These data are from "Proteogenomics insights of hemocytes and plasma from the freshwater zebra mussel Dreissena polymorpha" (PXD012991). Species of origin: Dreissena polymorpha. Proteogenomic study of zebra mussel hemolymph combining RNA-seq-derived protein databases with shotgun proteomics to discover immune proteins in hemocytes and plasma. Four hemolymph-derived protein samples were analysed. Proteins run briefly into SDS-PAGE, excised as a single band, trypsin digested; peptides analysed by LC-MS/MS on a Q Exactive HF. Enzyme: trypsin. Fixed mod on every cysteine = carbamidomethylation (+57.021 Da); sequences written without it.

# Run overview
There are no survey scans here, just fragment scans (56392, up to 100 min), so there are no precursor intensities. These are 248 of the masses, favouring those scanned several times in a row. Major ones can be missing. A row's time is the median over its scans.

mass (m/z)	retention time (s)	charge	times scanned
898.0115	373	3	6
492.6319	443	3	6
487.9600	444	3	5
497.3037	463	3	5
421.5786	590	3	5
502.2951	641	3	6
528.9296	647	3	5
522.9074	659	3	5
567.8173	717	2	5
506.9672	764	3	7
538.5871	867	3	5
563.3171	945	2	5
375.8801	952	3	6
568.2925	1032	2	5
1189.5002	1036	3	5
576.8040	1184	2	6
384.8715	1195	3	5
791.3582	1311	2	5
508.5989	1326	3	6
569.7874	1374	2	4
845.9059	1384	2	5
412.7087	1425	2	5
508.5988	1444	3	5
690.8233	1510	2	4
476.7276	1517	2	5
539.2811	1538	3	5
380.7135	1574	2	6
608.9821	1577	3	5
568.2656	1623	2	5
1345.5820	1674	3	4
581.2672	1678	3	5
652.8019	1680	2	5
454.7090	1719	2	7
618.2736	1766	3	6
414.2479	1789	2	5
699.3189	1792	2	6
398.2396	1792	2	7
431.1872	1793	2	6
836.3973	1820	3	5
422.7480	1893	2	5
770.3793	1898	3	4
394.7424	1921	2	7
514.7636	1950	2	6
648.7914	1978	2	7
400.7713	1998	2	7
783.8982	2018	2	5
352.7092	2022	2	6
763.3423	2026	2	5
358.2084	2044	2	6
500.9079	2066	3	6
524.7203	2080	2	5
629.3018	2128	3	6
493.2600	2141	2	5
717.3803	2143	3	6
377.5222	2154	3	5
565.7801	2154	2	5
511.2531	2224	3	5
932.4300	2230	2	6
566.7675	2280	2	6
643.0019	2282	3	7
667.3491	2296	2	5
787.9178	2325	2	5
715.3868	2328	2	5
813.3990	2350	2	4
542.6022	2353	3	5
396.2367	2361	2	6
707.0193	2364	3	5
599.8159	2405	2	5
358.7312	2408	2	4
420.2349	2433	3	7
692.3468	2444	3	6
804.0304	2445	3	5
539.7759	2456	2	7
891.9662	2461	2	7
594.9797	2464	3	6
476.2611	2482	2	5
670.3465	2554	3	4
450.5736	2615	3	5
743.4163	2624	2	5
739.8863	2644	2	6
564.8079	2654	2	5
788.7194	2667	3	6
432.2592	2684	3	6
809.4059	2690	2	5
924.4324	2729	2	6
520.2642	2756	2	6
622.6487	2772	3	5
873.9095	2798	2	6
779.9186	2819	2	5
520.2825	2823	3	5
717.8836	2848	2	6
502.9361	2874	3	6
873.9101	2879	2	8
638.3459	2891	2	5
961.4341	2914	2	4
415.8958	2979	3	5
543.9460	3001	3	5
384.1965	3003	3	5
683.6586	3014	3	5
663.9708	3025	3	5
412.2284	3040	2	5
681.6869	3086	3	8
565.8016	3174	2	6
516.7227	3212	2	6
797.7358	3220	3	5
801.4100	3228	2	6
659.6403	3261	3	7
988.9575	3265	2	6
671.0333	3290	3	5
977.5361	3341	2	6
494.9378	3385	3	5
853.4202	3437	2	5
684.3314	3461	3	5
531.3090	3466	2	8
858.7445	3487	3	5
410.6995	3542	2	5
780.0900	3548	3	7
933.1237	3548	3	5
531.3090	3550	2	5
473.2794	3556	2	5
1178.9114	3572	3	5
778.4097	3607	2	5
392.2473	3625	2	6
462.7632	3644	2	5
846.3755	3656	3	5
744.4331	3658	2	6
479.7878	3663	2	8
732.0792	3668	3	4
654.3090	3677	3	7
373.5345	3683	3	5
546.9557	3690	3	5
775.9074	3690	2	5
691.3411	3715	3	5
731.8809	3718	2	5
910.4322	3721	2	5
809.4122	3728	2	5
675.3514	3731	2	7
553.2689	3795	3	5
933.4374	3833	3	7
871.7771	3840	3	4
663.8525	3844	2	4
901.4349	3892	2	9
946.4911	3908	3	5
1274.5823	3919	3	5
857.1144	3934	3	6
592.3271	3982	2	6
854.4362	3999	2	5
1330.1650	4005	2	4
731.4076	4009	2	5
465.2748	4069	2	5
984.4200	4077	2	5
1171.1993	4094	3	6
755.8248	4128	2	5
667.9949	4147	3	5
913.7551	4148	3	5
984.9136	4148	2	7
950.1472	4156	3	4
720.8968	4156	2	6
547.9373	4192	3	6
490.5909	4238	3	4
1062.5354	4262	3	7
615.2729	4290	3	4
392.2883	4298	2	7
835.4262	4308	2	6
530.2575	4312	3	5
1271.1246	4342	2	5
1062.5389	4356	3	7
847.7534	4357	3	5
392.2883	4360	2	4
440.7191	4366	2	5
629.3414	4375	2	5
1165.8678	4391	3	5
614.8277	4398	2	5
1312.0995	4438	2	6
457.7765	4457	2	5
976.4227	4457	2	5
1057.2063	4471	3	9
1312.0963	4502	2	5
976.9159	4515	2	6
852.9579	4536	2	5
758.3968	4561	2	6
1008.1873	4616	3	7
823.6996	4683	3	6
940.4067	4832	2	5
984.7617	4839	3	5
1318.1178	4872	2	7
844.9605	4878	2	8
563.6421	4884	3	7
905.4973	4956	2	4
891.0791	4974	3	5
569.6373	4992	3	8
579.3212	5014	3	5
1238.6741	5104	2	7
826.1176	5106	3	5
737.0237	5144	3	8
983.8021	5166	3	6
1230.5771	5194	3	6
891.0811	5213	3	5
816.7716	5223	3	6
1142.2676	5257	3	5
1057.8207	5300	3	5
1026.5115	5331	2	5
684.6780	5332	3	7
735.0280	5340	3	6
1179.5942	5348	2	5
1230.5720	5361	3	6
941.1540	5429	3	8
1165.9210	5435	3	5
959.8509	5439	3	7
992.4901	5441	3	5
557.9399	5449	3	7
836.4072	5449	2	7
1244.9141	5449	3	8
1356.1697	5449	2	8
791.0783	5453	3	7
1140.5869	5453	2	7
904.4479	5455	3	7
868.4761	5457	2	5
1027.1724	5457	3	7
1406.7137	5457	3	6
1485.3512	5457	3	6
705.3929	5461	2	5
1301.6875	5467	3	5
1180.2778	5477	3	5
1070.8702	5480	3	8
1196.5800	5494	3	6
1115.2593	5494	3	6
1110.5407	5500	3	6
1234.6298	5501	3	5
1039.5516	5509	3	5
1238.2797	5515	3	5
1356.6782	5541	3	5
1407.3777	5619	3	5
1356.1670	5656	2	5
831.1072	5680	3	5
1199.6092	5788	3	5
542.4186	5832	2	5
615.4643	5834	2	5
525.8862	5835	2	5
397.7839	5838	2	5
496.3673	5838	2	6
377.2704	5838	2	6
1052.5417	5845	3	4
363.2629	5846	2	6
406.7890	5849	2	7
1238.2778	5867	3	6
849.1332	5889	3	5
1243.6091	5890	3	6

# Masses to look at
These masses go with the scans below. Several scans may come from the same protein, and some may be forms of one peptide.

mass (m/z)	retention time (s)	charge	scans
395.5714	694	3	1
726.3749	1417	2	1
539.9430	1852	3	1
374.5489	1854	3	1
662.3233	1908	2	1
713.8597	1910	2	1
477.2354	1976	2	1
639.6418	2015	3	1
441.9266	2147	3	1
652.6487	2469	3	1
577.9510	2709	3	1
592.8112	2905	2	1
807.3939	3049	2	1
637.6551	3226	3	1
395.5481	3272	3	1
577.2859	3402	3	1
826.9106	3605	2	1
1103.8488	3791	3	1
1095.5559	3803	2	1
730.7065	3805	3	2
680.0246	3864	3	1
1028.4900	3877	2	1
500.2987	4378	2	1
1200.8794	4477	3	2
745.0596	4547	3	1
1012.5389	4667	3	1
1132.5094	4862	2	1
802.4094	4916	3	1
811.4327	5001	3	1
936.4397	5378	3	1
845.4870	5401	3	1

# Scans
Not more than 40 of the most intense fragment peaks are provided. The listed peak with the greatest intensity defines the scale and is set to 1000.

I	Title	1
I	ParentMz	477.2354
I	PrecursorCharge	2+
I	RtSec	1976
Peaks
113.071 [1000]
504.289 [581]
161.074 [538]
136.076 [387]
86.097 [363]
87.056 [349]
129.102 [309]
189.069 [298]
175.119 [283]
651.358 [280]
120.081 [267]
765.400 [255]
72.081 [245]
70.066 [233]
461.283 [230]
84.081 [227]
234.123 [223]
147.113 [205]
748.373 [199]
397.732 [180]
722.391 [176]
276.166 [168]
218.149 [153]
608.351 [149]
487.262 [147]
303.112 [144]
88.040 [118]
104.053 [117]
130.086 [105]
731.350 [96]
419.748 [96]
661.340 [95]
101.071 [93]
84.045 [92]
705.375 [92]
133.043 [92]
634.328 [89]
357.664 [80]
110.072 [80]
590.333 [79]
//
Proposed sequence: no peptide assigned

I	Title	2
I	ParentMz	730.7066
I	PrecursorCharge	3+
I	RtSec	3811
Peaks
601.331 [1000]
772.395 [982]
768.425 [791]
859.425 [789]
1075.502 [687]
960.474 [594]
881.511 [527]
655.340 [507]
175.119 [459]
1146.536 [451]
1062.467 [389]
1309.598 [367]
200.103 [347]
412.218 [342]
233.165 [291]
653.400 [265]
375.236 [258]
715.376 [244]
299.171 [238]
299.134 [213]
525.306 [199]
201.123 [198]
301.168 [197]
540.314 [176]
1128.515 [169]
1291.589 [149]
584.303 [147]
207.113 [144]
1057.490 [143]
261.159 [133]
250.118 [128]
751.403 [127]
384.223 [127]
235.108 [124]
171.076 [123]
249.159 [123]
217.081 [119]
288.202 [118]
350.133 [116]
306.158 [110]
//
Proposed sequence: DLKPSNILYADTSGNPESLR [confident]
Interpreted peaks: 175.119 y1, 288.202 y2, 375.236 y3, 601.331 y5, 301.168 y5^2+, 715.376 y6, 772.395 y7, 859.425 y8, 960.474 y9, 1075.502 y10, 1146.536 y11, 1309.598 y12, 655.340 b6, 768.425 b7, 881.511 b8, 584.303 y5-17, 1057.490 y10-18, 1128.515 y11-18, 1291.589 y12-18, 751.403 b7-17, 201.123 a2, 207.113 internal-YA-28, 217.081 internal-DT, 235.108 internal-YA, 299.134 internal-PSN, 350.133 internal-YAD, 412.218 internal-PSNI, 525.306 internal-PSNIL

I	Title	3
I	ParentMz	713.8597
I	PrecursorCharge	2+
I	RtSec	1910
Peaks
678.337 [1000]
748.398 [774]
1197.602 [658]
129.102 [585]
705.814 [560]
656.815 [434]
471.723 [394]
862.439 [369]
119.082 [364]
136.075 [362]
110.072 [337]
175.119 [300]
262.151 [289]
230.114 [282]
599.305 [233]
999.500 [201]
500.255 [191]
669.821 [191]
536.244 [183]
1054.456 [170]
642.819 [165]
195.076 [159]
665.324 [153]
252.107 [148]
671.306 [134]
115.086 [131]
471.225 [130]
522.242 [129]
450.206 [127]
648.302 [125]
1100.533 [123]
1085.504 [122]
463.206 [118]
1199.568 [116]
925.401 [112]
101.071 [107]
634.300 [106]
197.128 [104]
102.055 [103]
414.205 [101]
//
Proposed sequence: TQPTHNPIFESR [confident]
Interpreted peaks: 175.119 y1, 262.151 y2, 748.398 y6, 862.439 y7, 999.500 y8, 500.255 y8^2+, 1197.602 y10, 599.305 y10^2+, 230.114 b2, 450.206 internal-PTHN, 101.071 imm Q, 102.055 imm E, 110.072 imm H

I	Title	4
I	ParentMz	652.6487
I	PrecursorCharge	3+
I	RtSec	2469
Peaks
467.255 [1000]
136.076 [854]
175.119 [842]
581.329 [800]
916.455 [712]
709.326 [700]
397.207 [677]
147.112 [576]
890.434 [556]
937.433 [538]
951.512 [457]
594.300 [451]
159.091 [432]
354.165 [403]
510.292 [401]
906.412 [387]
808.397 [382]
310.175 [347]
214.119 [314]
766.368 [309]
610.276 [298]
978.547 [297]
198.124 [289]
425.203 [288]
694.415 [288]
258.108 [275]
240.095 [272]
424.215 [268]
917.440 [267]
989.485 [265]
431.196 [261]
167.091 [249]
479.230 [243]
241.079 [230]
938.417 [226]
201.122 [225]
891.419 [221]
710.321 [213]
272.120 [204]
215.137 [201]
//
Proposed sequence: KKEEDEFIEVDQQYR [probable]
Interpreted peaks: 175.119 y1, 594.300 y4, 709.326 y5, 808.397 y6, 937.433 y7, 906.412 b7, 891.419 b14^2+, 136.076 imm Y

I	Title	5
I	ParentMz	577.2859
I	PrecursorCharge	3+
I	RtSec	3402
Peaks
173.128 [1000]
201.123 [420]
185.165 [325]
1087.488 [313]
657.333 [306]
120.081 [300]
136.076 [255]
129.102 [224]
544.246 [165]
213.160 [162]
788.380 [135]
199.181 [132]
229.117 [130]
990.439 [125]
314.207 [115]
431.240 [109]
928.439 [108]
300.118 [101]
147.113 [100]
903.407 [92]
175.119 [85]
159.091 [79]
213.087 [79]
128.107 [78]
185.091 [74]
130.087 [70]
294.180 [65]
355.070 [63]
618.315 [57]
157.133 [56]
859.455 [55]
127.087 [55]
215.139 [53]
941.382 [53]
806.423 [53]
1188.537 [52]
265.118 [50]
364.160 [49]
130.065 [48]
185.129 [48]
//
Proposed sequence: SILVETPSDMPEHFK [confident]
Interpreted peaks: 147.113 y1, 294.180 y2, 431.240 y3, 657.333 y5, 788.380 y6, 903.407 y7, 990.439 y8, 1087.488 y9, 544.246 y9^2+, 1188.537 y10, 201.123 b2, 314.207 b3, 129.102 y1-18, 130.087 y1-17, 173.128 a2, 185.091 internal-PS, 185.165 internal-LV-28, 213.160 internal-LV, 229.117 internal-VE, 300.118 internal-PSD, 364.160 internal-PEH, 120.081 imm F

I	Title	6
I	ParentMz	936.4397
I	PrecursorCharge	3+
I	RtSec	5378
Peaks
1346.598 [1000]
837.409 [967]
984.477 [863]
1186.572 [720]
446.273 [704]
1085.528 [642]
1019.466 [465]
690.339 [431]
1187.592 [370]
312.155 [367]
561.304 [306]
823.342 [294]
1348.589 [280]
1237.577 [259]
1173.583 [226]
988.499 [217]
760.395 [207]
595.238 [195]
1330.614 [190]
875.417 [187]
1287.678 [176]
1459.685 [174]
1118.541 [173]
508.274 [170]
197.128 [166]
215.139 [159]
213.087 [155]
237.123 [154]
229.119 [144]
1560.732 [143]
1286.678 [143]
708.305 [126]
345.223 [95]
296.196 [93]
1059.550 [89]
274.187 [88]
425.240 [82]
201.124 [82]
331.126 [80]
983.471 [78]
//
Proposed sequence: YTTNDIDPVVETLCTTFFEDTAVR [confident]
Interpreted peaks: 274.187 y2, 345.223 y3, 446.273 y4, 561.304 y5, 690.339 y6, 837.409 y7, 984.477 y8, 1085.528 y9, 1186.572 y10, 1346.598 y11, 1459.685 y12, 1560.732 y13, 595.238 b5, 823.342 b7, 1019.466 b9, 1118.541 b10, 1330.614 b12-18, 237.123 a2, 197.128 internal-PV, 201.124 internal-DI-28, 213.087 internal-DP, 215.139 internal-TL, 229.119 internal-DI, 296.196 internal-PVV, 312.155 internal-DPV, 331.126 internal-TND, 425.240 internal-IDPV

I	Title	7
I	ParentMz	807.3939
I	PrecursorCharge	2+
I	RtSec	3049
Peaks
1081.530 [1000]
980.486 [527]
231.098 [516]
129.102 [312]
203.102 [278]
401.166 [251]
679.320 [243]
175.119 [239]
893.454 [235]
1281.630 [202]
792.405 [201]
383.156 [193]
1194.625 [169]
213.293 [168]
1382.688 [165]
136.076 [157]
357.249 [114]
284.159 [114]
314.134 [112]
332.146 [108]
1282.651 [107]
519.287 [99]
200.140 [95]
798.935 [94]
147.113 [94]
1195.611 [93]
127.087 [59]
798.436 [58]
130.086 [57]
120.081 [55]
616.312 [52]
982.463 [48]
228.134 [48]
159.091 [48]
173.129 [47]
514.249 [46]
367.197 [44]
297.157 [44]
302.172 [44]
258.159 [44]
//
Proposed sequence: TETSITSTLCSGVTR isolated at M+1 [confident]
Interpreted peaks: 175.119 y1, 519.287 y5, 679.320 y6, 792.405 y7, 893.454 y8, 980.486 y9, 1081.530 y10, 1194.625 y11, 1382.688 y13, 231.098 b2, 332.146 b3, 258.159 y2-18, 314.134 b3-18, 401.166 b4-18, 514.249 b5-18, 203.102 a2, 284.159 internal-TSI-18, 302.172 internal-TSI

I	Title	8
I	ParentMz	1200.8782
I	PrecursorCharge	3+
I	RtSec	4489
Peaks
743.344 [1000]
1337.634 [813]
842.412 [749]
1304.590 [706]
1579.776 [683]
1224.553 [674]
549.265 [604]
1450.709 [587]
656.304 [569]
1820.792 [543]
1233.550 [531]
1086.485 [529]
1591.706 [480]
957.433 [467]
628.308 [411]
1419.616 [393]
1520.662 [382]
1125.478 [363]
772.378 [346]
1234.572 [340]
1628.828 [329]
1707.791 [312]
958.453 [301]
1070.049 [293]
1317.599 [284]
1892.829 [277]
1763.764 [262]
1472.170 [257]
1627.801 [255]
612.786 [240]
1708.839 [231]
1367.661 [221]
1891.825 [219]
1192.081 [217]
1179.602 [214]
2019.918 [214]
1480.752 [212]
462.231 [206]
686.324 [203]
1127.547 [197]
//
Proposed sequence: FLEEHPGGEEVLLEQAGGDATDAFEDVGHSTDAR isolated at M+2 [confident]
Interpreted peaks: 462.231 y4, 549.265 y5, 686.324 y6, 743.344 y7, 842.412 y8, 957.433 y9, 1086.485 y10, 1233.550 y11, 1304.590 y12, 1419.616 y13, 1520.662 y14, 1591.706 y15, 1763.764 y17, 1820.792 y18, 1891.825 y19, 1472.170 y29^2+, 656.304 b5, 1125.478 b10, 1224.553 b11, 612.786 b11^2+, 1337.634 b12, 1450.709 b13, 1579.776 b14, 628.308 a5, 1892.829 y19 isotope

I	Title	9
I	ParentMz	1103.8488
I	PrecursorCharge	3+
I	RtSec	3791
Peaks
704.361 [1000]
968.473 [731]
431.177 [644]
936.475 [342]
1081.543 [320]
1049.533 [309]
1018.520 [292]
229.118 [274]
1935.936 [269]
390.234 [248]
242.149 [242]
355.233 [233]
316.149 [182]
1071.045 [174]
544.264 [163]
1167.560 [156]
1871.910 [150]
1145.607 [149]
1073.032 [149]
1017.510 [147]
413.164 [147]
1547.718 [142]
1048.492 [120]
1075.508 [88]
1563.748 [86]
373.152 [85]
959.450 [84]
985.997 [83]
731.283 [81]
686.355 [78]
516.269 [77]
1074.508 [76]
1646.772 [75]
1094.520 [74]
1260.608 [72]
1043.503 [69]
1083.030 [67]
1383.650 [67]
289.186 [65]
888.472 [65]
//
Proposed sequence: SDLDLSDNDALDVPQM[Oxidation]TTTDKENAEALTAAK isolated at M+1 [likely] or SDLDLSDN[Deamidated]DALDVPQM[Oxidation]TTTDKENAEALTAAK [unlikely]
A deamidated peptide is hard to tell from a heavier isotope of the unmodified one.
Interpreted peaks (first sequence): 289.186 y3, 390.234 y4, 888.472 y9, 1017.510 y10, 1145.607 y11, 1935.936 y18, 968.473 y18^2+, 1075.508 y20^2+, 1167.560 y22^2+, 1074.508 y30^3+, 316.149 b3, 431.177 b4, 544.264 b5, 959.450 y18-18^2+, 413.164 b4-18, 373.152 internal-PQM[Oxidation], 1018.520 y10 isotope

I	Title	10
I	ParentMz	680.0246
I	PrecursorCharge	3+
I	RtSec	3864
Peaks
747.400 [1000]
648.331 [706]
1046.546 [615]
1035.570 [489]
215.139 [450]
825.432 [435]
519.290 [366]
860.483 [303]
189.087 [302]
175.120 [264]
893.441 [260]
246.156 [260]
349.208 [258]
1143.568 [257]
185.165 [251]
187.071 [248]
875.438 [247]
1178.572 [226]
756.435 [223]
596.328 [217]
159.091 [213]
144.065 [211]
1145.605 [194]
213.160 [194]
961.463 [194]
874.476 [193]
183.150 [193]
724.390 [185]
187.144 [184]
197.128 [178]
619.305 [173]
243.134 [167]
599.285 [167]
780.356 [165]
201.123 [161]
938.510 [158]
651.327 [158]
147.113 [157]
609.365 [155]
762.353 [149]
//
Proposed sequence: ELMKDYLVGEIVESERK [confident]
Interpreted peaks: 147.113 y1, 519.290 y4, 648.331 y5, 747.400 y6, 860.483 y7, 1046.546 y9, 1145.605 y10, 243.134 b2, 780.356 b6, 893.441 b7, 1178.572 b10, 599.285 b5-18, 762.353 b6-18, 875.438 b7-18, 215.139 a2, 185.165 internal-LV-28, 187.071 internal-GE, 213.160 internal-LV

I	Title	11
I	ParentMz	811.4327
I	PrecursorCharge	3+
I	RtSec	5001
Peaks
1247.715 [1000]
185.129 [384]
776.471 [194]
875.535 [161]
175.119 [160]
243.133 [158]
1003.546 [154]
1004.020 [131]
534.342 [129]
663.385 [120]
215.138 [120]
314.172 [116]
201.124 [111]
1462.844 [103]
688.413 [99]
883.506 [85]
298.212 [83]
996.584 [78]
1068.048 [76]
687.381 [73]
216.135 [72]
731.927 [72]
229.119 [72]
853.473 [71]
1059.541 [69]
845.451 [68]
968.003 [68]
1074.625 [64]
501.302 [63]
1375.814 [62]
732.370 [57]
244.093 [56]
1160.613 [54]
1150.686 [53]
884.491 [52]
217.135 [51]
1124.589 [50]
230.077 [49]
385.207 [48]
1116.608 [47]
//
Proposed sequence: LALEANDNESKPFQVLEFLVR [confident]
Interpreted peaks: 175.119 y1, 534.342 y4, 663.385 y5, 776.471 y6, 875.535 y7, 1247.715 y10, 1375.814 y11, 688.413 y11^2+, 1462.844 y12, 731.927 y12^2+, 853.473 y14^2+, 968.003 y16^2+, 1068.048 y18^2+, 1124.589 y19^2+, 185.129 b2, 298.212 b3, 1059.541 y18-17^2+, 215.138 internal-LE-28, 216.135 internal-SK, 230.077 internal-ND, 243.133 internal-LE, 244.093 internal-NE, 314.172 internal-ALE, 385.207 internal-ALEA

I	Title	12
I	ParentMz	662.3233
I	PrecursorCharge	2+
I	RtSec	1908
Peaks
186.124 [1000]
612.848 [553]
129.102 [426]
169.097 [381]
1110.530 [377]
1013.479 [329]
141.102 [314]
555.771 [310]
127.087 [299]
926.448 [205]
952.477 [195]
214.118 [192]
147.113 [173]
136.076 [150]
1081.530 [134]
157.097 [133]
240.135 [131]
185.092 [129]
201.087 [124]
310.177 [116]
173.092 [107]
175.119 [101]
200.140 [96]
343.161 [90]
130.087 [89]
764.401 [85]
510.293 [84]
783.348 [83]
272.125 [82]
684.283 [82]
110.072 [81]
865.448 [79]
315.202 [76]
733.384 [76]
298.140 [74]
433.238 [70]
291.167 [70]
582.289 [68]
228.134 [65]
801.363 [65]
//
Proposed sequence: NVPSGTEETVYK [confident]
Interpreted peaks: 147.113 y1, 310.177 y2, 510.293 y4, 926.448 y8, 1013.479 y9, 1110.530 y10, 555.771 y10^2+, 214.118 b2, 129.102 y1-18, 130.087 y1-17, 186.124 a2, 157.097 internal-PS-28, 185.092 internal-PS, 343.161 internal-PSGT, 136.076 imm Y

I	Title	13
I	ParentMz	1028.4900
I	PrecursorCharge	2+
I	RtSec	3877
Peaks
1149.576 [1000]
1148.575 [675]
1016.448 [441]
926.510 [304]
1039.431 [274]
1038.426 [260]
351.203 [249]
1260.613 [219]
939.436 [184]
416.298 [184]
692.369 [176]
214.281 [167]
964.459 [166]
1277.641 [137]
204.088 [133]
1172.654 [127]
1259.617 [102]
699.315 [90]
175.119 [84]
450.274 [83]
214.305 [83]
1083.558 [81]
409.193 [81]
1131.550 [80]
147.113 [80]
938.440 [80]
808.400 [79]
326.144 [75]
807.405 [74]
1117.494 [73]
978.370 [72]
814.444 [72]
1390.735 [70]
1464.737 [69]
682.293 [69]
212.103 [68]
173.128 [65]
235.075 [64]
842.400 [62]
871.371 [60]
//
Proposed sequence: AGGSASSM[Oxidation]LQPLMDNQVGFK isolated at M+2 [probable] or AGGSASSM[Oxidation]LQ[Deamidated]PLMDNQVGFK isolated at M+1 [unlikely]
A deamidated peptide is hard to tell from a heavier isotope of the unmodified one.
Interpreted peaks (first sequence): 147.113 y1, 351.203 y3, 450.274 y4, 692.369 y6, 807.405 y7, 938.440 y8, 1148.575 y10, 1131.550 y10-17, 1259.617 y11-17, 326.144 b5-18, 842.400 b10-64, 699.315 internal-PLMDNQ, 939.436 y8 isotope, 1149.576 y10 isotope, 1260.613 y11-17 isotope

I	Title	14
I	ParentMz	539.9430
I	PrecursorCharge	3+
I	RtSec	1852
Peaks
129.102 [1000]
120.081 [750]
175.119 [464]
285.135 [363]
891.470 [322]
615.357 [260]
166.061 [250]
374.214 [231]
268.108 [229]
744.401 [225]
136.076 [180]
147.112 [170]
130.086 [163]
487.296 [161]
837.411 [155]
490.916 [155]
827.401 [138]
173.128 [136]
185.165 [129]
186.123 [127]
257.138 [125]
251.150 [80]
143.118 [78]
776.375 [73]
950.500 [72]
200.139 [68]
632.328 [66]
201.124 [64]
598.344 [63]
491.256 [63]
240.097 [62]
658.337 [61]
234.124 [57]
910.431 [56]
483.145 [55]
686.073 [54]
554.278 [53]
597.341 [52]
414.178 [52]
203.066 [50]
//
Proposed sequence: FHEQGKFEQLAQR [confident]
Interpreted peaks: 175.119 y1, 374.214 y3, 487.296 y4, 615.357 y5, 744.401 y6, 891.470 y7, 285.135 b2, 414.178 b3, 257.138 a2, 186.123 internal-GK, 120.081 imm F

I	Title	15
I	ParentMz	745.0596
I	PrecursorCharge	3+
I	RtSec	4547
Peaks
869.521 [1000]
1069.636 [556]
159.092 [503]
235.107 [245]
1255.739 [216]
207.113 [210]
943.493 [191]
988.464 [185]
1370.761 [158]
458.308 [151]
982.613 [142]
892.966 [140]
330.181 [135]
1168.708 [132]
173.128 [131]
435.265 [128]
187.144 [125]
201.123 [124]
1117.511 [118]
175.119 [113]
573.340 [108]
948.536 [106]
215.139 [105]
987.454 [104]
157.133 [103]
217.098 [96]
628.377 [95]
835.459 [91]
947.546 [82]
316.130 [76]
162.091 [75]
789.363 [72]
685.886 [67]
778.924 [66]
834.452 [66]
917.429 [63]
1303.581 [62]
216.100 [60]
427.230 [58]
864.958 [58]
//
Proposed sequence: FSLTGGNWDSVSLPAKDLVAR [confident]
Interpreted peaks: 175.119 y1, 458.308 y4, 573.340 y5, 869.521 y8, 435.265 y8^2+, 982.613 y9, 1069.636 y10, 1168.708 y11, 1255.739 y12, 628.377 y12^2+, 1370.761 y13, 685.886 y13^2+, 778.924 y14^2+, 892.966 y17^2+, 943.493 y18^2+, 235.107 b2, 217.098 b2-18, 330.181 b3-18, 207.113 a2, 173.128 internal-SL-28, 187.144 internal-LT-28, 201.123 internal-SL, 215.139 internal-LT, 216.100 internal-TGG, 159.092 imm W

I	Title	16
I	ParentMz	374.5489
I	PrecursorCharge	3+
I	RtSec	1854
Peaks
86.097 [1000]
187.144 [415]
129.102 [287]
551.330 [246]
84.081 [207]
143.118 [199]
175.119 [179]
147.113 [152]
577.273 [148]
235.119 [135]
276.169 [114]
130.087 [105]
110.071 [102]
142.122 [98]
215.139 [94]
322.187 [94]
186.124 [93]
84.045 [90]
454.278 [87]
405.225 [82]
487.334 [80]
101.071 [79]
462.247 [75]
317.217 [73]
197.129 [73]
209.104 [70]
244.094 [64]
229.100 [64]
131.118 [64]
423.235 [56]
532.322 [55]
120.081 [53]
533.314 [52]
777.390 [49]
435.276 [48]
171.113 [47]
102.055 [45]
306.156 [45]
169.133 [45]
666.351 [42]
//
Proposed sequence: LTLQDPHAVK [confident]
Interpreted peaks: 147.113 y1, 317.217 y3, 454.278 y4, 551.330 y5, 276.169 y5^2+, 666.351 y6, 215.139 b2, 129.102 y1-18, 130.087 y1-17, 777.390 y7-17, 197.129 b2-18, 187.144 a2, 143.118 internal-AV-28, 171.113 internal-AV, 209.104 internal-HA, 235.119 internal-PH, 244.094 internal-QD, 306.156 internal-PHA, 405.225 internal-PHAV, 84.045 imm Q-17, 84.081 imm K-17, 86.097 imm L/I, 101.071 imm Q, 110.071 imm H

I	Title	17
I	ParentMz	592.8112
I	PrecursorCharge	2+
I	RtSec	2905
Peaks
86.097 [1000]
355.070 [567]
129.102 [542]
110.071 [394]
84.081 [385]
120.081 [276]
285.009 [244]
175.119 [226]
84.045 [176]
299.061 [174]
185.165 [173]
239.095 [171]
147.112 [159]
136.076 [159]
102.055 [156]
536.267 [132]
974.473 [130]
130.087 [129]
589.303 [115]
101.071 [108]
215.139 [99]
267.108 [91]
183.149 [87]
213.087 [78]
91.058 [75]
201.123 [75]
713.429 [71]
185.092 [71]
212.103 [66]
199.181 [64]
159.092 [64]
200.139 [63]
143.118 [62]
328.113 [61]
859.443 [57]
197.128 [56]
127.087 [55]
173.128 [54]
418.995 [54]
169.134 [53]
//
Proposed sequence: IPDDIQNLEK [probable]
Interpreted peaks: 147.112 y1, 859.443 y7, 974.473 y8, 536.267 y9^2+, 129.102 y1-18, 130.087 y1-17, 183.149 a2, 328.113 internal-PDD, 84.045 imm E-18, 84.081 imm K-17, 86.097 imm L/I, 101.071 imm Q, 102.055 imm E

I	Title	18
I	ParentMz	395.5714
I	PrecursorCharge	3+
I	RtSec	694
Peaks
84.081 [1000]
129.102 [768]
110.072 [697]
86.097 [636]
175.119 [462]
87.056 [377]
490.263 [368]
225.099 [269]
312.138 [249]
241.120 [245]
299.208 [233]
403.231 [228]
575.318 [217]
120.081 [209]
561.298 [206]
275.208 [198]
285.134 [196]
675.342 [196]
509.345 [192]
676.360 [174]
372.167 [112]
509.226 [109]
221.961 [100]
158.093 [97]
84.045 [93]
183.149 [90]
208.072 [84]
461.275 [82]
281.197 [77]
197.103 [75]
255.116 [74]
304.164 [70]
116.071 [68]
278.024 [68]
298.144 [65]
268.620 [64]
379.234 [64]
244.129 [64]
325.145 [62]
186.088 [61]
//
Proposed sequence: KAVPLTNADKK [confident]
Interpreted peaks: 275.208 y2, 461.275 y4, 575.318 y5, 676.360 y6, 299.208 b3, 509.345 b5, 129.102 y1-18, 281.197 b3-18, 379.234 b4-17, 84.081 imm K-17, 86.097 imm L/I, 87.056 imm N

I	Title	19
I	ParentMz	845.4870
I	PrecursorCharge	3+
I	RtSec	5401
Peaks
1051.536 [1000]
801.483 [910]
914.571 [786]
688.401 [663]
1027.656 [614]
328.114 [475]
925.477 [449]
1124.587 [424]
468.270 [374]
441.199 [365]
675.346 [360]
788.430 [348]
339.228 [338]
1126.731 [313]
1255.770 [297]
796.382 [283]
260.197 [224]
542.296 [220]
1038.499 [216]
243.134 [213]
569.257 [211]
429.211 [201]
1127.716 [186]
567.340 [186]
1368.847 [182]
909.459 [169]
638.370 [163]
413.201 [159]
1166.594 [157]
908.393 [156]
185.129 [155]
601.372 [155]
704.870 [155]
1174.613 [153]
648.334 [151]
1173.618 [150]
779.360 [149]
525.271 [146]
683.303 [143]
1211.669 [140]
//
Proposed sequence: IPDDIQNLEKLEVLILSNNLLK [confident]
Interpreted peaks: 260.197 y2, 601.372 y5, 688.401 y6, 801.483 y7, 914.571 y8, 1027.656 y9, 1126.731 y10, 1255.770 y11, 1368.847 y12, 441.199 b4, 796.382 b7, 909.459 b8, 1038.499 b9, 1166.594 b10, 704.870 b12^2+, 779.360 b7-17, 413.201 a4, 243.134 internal-LE, 328.114 internal-PDD, 429.211 internal-LSNN, 569.257 internal-PDDIQ, 683.303 internal-PDDIQN

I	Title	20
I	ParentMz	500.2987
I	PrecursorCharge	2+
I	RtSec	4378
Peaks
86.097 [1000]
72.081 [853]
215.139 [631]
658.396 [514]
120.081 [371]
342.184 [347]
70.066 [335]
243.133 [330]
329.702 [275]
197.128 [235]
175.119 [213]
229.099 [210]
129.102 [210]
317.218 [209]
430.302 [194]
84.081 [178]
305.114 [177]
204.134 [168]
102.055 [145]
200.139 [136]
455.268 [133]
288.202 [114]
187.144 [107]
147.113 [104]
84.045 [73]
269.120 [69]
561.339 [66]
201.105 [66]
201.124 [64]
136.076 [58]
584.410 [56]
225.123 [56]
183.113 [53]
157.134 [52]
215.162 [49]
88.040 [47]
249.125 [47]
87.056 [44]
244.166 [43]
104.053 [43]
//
Proposed sequence: ELVPMLLGK [confident]
Interpreted peaks: 147.113 y1, 204.134 y2, 317.218 y3, 430.302 y4, 561.339 y5, 658.396 y6, 329.702 y6^2+, 243.133 b2, 129.102 y1-18, 225.123 b2-18, 102.055 a1, 215.139 a2, 197.128 internal-VP, 201.105 internal-PM-28, 229.099 internal-PM, 342.184 internal-PML, 455.268 internal-PMLL, 70.066 imm P, 72.081 imm V, 84.045 imm E-18, 84.081 imm K-17, 86.097 imm L/I, 104.053 imm M

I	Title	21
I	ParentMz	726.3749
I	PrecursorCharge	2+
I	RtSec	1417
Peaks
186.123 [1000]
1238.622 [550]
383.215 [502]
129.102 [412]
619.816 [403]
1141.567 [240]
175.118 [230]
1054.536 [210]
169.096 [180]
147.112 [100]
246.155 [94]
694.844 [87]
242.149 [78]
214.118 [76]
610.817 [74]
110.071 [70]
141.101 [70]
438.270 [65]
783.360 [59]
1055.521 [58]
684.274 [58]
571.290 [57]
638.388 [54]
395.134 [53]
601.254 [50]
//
Against scan 12, this peptide measures about 128.10 Da heavier. Shared peaks include that scan's b2 and y1. Moved by the same mass: scan 12's y2 to 438.270 (y3 here), y4 to 638.388 (y5 here), y8 to 1054.536 (y9 here), y9 to 1141.567 (y10 here), y10 to 1238.622 (y11 here).
Proposed sequence: NVPSGTEETVYKK [confident]
Interpreted peaks: 147.112 y1, 438.270 y3, 638.388 y5, 1054.536 y9, 1141.567 y10, 571.290 y10^2+, 1238.622 y11, 619.816 y11^2+, 214.118 b2, 129.102 y1-18, 186.123 a2

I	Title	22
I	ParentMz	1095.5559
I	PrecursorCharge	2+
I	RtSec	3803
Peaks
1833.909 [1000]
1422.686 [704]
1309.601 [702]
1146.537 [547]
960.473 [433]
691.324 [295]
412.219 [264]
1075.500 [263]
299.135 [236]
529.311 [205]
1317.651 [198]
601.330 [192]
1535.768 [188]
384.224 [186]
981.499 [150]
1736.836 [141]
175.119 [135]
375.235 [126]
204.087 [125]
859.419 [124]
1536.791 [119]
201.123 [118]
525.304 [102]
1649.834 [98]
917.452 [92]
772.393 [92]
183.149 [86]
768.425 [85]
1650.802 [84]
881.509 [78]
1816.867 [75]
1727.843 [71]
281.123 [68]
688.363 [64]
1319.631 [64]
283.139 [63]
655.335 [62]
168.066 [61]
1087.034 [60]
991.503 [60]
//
Same neutral mass as scan 2, at another charge and at about the same time. The peaks in common include scan 2's y3, y5, y7, y8, y9, y10, y11 and y12.
Proposed sequence: DLKPSNILYADTSGNPESLR [confident]
Interpreted peaks: 175.119 y1, 375.235 y3, 601.330 y5, 772.393 y7, 859.419 y8, 960.473 y9, 1075.500 y10, 1146.537 y11, 1309.601 y12, 1422.686 y13, 1535.768 y14, 1736.836 y16, 1833.909 y17, 917.452 y17^2+, 981.499 y18^2+, 655.335 b6, 768.425 b7, 881.509 b8, 1816.867 y17-17, 201.123 a2, 1087.034 precursor-17^2+, 281.123 internal-PSN-18, 299.135 internal-PSN, 412.219 internal-PSNI, 525.304 internal-PSNIL, 688.363 internal-PSNILY

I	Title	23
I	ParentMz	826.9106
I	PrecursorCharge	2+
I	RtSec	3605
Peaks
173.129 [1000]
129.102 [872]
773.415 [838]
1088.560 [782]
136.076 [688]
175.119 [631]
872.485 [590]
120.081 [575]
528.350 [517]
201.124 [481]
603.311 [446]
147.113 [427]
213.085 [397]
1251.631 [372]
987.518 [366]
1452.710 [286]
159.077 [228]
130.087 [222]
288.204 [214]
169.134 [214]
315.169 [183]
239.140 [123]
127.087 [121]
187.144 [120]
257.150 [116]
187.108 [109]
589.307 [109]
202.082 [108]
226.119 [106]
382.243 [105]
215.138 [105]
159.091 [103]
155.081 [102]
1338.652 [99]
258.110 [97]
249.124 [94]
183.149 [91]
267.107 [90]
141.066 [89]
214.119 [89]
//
Proposed sequence: TVNSYTDVGLGEELR [confident]
Interpreted peaks: 175.119 y1, 288.204 y2, 603.311 y5, 773.415 y7, 872.485 y8, 987.518 y9, 1088.560 y10, 1251.631 y11, 1338.652 y12, 1452.710 y13, 201.124 b2, 315.169 b3, 173.129 a2, 202.082 internal-NS, 214.119 internal-VN, 136.076 imm Y

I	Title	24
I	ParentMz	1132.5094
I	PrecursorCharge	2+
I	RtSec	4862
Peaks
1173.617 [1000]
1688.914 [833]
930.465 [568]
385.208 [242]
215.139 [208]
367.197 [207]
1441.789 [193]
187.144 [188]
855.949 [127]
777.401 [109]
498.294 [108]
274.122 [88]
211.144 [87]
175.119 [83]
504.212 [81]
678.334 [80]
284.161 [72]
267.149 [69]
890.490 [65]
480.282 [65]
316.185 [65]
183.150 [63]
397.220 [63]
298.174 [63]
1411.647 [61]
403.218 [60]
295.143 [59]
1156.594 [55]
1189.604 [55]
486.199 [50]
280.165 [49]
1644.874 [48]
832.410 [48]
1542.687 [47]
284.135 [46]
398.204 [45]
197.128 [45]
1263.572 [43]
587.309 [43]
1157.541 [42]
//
Proposed sequence: FFESPIMFMSDPPTSTQGSR isolated at M+2 [possible]
Interpreted peaks: 175.119 y1, 930.465 y9, 1263.572 y12, 295.143 b2, 267.149 a2

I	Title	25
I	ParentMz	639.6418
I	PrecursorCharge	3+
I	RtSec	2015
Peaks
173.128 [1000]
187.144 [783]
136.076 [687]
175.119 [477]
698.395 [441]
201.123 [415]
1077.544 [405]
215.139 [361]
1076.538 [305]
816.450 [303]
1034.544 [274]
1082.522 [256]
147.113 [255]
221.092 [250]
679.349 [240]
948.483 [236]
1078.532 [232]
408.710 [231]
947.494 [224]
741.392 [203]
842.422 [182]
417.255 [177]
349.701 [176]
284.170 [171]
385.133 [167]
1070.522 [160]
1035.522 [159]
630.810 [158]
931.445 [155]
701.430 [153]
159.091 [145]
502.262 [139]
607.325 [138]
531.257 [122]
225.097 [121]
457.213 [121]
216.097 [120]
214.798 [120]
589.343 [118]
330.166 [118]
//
Proposed sequence: YGANVNEVNNTGDTALHK [probable]
Interpreted peaks: 147.113 y1, 284.170 y2, 741.392 y7, 842.422 y8, 1070.522 y10, 221.092 b2, 136.076 imm Y

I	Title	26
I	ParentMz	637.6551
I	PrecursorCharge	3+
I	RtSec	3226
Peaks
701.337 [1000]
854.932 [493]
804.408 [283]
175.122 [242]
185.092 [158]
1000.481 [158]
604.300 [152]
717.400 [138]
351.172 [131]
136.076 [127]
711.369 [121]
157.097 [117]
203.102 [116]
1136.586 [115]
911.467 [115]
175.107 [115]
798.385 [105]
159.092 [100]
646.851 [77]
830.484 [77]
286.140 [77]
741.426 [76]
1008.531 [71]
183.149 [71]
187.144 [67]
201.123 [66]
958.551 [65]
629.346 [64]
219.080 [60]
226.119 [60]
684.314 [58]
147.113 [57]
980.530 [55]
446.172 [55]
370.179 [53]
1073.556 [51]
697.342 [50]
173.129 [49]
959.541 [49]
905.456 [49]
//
Proposed sequence: TTTWERPQPLPGGWER [confident]
Interpreted peaks: 175.122 y1, 701.337 y6, 351.172 y6^2+, 911.467 y8, 1136.586 y10, 646.851 y11^2+, 854.932 y14^2+, 905.456 y15^2+, 203.102 b2, 1000.481 b8, 711.369 b13^2+, 804.408 b14^2+, 684.314 y6-17, 185.092 b2-18, 286.140 b3-18, 175.107 a2, 226.119 internal-PQ, 159.092 imm W

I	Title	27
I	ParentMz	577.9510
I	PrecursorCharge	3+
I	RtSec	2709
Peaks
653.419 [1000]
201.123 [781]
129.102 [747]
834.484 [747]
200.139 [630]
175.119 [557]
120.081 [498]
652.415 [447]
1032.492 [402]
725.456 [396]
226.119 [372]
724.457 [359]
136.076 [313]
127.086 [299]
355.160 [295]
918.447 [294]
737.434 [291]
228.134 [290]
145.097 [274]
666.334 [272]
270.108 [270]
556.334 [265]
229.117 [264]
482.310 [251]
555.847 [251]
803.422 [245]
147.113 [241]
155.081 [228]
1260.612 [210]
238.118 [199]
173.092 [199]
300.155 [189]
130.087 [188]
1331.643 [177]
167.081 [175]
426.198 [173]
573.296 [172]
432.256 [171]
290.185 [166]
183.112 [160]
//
Proposed sequence: ATDIADLNDEELREK [confident]
Interpreted peaks: 147.113 y1, 432.256 y3, 803.422 y6, 918.447 y7, 1032.492 y8, 573.296 y9^2+, 1260.612 y10, 1331.643 y11, 666.334 y11^2+, 173.092 b2, 129.102 y1-18, 130.087 y1-17, 155.081 b2-18, 270.108 b3-18, 145.097 a2, 300.155 internal-DIA

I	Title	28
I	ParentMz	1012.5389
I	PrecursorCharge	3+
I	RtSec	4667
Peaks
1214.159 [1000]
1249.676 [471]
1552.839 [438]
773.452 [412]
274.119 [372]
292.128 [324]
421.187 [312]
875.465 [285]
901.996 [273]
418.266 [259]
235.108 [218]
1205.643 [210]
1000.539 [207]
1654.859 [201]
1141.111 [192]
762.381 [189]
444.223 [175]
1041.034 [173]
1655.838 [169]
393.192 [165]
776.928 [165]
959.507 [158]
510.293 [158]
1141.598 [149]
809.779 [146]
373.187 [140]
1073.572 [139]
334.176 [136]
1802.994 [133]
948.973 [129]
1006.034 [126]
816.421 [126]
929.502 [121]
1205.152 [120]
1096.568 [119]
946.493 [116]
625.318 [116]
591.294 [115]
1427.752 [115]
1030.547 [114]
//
Proposed sequence: GFSFVAPALLDDHLPSRNPLDNQISLAK [probable]
Interpreted peaks: 418.266 y4, 773.452 y7, 1552.839 y14, 776.928 y14^2+, 1802.994 y16, 901.996 y16^2+, 959.507 y17^2+, 1073.572 y19^2+, 1214.159 y22^2+, 1249.676 y23^2+, 292.128 b3, 1205.152 y22-18^2+, 1205.643 y22-17^2+, 274.119 b3-18, 421.187 b4-18, 591.294 b6-18, 235.108 internal-FS, 334.176 internal-SFV, 510.293 internal-PALLD, 625.318 internal-PALLDD

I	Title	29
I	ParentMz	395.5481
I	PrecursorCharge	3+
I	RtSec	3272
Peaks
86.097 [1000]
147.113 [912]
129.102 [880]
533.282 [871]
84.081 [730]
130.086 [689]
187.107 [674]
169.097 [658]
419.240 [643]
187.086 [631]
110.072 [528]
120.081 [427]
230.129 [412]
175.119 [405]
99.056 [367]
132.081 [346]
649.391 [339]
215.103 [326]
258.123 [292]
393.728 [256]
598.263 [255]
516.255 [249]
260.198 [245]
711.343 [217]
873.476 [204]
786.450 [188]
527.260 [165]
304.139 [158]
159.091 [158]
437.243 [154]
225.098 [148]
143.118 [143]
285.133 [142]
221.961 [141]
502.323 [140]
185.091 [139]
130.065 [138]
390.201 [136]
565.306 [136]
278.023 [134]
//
Proposed sequence: VDPSHFELLK [confident]
Interpreted peaks: 147.113 y1, 260.198 y2, 502.323 y4, 649.391 y5, 786.450 y6, 393.728 y6^2+, 873.476 y7, 437.243 y7^2+, 215.103 b2, 129.102 y1-18, 130.086 y1-17, 187.107 a2, 185.091 internal-PS, 225.098 internal-SH, 285.133 internal-HF, 390.201 internal-FEL, 527.260 internal-HFEL, 598.263 internal-PSHFE, 711.343 internal-PSHFEL, 84.081 imm K-17, 86.097 imm L/I, 110.072 imm H, 120.081 imm F

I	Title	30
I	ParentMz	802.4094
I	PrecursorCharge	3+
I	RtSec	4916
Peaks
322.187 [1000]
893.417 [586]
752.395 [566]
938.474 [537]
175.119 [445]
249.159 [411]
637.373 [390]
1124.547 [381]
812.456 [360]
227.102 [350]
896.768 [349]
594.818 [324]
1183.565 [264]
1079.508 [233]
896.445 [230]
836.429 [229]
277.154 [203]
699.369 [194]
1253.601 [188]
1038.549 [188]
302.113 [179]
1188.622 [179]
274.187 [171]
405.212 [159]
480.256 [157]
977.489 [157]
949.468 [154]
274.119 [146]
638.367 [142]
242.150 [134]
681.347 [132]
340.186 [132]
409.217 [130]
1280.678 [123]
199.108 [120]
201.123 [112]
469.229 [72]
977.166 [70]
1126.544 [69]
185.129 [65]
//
Proposed sequence: KELAAGEIPEIEWWDSYIVR isolated at M+1 [confident]
Interpreted peaks: 175.119 y1, 274.187 y2, 637.373 y5, 752.395 y6, 938.474 y7, 1124.547 y8, 1253.601 y9, 699.369 b7, 812.456 b8, 1038.549 b10, 1280.678 b12, 277.154 b6-17^2+, 681.347 b7-18, 340.186 internal-EIP, 469.229 internal-EIPE

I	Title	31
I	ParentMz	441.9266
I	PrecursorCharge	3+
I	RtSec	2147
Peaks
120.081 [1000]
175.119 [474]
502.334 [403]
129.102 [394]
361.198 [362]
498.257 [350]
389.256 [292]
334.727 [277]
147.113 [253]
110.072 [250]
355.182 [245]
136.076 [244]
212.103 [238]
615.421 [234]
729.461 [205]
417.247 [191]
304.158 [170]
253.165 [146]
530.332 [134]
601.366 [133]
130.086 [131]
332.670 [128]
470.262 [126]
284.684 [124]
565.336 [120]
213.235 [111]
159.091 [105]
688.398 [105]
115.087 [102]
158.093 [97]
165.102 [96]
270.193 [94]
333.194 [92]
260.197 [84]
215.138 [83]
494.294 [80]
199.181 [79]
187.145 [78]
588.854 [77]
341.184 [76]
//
Proposed sequence: FGRHPNIITLR [confident]
Interpreted peaks: 175.119 y1, 389.256 y3, 502.334 y4, 615.421 y5, 729.461 y6, 588.854 y10^2+, 361.198 b3, 498.257 b4, 355.182 b6^2+, 158.093 y1-17, 270.193 y2-18, 470.262 a4, 187.145 internal-IT-28, 212.103 internal-PN, 215.138 internal-IT, 110.072 imm H, 120.081 imm F

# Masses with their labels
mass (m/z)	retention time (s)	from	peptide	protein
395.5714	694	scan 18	KAVPLTNADKK	E3 ubiquitin-protein ligase (A0A9D4E927)
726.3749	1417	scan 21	NVPSGTEETVYKK	LEM domain-containing protein (A0A9D4GS33)
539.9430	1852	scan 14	FHEQGKFEQLAQR	U4/U6 small nuclear ribonucleoprotein Prp3 (A0A9D4CSF8)
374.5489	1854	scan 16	LTLQDPHAVK	Ribosomal protein S6 kinase (A0A9D4I1X2)
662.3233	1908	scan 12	NVPSGTEETVYK	LEM domain-containing protein (A0A9D4GS33)
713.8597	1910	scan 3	TQPTHNPIFESR	EGF-like domain-containing protein (A0A9D4MP67)
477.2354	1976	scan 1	unknown	-
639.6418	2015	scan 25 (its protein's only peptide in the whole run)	YGANVNEVNNTGDTALHK	Uncharacterized protein (A0A9D4MHX8) (rests on one peptide)
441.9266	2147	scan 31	FGRHPNIITLR	Ribosomal protein S6 kinase (A0A9D4I1X2)
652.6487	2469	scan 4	KKEEDEFIEVDQQYR	EGF-like domain-containing protein (A0A9D4MP67)
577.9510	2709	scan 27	ATDIADLNDEELREK	LEM domain-containing protein (A0A9D4GS33)
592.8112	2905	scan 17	IPDDIQNLEK	Protein Sur-8 homolog (A0A9D4RSK7)
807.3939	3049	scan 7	TETSITSTLCSGVTR isolated at M+1	EGF-like domain-containing protein (A0A9D4MP67)
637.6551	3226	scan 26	TTTWERPQPLPGGWER	E3 ubiquitin-protein ligase (A0A9D4E927)
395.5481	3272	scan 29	VDPSHFELLK	Ribosomal protein S6 kinase (A0A9D4I1X2)
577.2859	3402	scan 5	SILVETPSDMPEHFK	EGF-like domain-containing protein (A0A9D4MP67)
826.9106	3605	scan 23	TVNSYTDVGLGEELR	U4/U6 small nuclear ribonucleoprotein Prp3 (A0A9D4CSF8)
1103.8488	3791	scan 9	SDLDLSDNDALDVPQM[Oxidation]TTTDKENAEALTAAK isolated at M+1 (uncertain)	EGF-like domain-containing protein (A0A9D4MP67)
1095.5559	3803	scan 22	DLKPSNILYADTSGNPESLR	Ribosomal protein S6 kinase (A0A9D4I1X2)
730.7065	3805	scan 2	DLKPSNILYADTSGNPESLR	Ribosomal protein S6 kinase (A0A9D4I1X2)
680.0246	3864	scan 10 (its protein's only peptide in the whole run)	ELMKDYLVGEIVESERK	Cytochrome b5 (A0A9D4IHK1) (rests on one peptide)
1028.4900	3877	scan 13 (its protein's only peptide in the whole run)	AGGSASSM[Oxidation]LQPLMDNQVGFK isolated at M+2	Proteasome subunit beta (A0A9D3YVR2) (rests on one peptide)
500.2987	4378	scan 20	ELVPMLLGK	GB1/RHD3-type G domain-containing protein (A0A9D4L928)
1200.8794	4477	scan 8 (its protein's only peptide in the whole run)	FLEEHPGGEEVLLEQAGGDATDAFEDVGHSTDAR isolated at M+2	Cytochrome b5 (A0A9D4IHK1) (rests on one peptide)
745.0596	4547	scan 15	FSLTGGNWDSVSLPAKDLVAR	Ribosomal protein S6 kinase (A0A9D4I1X2)
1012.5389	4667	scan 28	GFSFVAPALLDDHLPSRNPLDNQISLAK	Ribosomal protein S6 kinase (A0A9D4I1X2)
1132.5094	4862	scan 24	FFESPIMFMSDPPTSTQGSR isolated at M+2 (uncertain)	EGF-like domain-containing protein (A0A9D4MP67), if the peptide is right
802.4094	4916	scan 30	KELAAGEIPEIEWWDSYIVR isolated at M+1	U4/U6 small nuclear ribonucleoprotein Prp3 (A0A9D4CSF8)
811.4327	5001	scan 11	LALEANDNESKPFQVLEFLVR	GB1/RHD3-type G domain-containing protein (A0A9D4L928)
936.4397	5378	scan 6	YTTNDIDPVVETLCTTFFEDTAVR	EGF-like domain-containing protein (A0A9D4MP67)
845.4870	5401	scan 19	IPDDIQNLEKLEVLILSNNLLK	Protein Sur-8 homolog (A0A9D4RSK7)

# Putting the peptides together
- Scans 2, 15, 16, 22, 28, 29 and 31: 6 peptides of Ribosomal protein S6 kinase (DPMN_046043, A0A9D4I1X2). These scans cover residues 55-64, 376-403, 464-474, 533-552, 632-652 and 684-693 of its 735 residues.
- Scans 3, 4, 5, 6, 7 and 9: 6 peptides of EGF-like domain-containing protein (DPMN_003895, A0A9D4MP67). These scans cover residues 1585-1608, 1927-1941, 2201-2231, 2994-3008, 3106-3120 and 3273-3284 of its 3333 residues. Scan 24 may belong here too.
- Scans 8 and 10: 2 peptides of Cytochrome b5 (DPMN_174108, A0A9D4IHK1). These scans cover residues 35-85 of its 134 residues.
- Scans 11 and 20: 2 peptides of GB1/RHD3-type G domain-containing protein (DPMN_096075, A0A9D4L928). These scans cover residues 186-206 and 288-296 of its 534 residues.
- Scans 12, 21 and 27: 3 peptides of LEM domain-containing protein (DPMN_122197, A0A9D4GS33). These scans cover residues 2-16 and 127-139 of its 195 residues.
- Scans 14, 23 and 30: 3 peptides of U4/U6 small nuclear ribonucleoprotein Prp3 (DPMN_056029, A0A9D4CSF8). These scans cover residues 375-387 and 423-457 of its 733 residues.
- Scans 17 and 19: 2 peptides of Protein Sur-8 homolog (DPMN_000923, A0A9D4RSK7). These scans cover residues 451-472 of its 525 residues.
- Scans 18 and 26: 2 peptides of E3 ubiquitin-protein ligase (DPMN_175951, A0A9D4E927). These scans cover residues 118-128 and 262-277 of its 818 residues.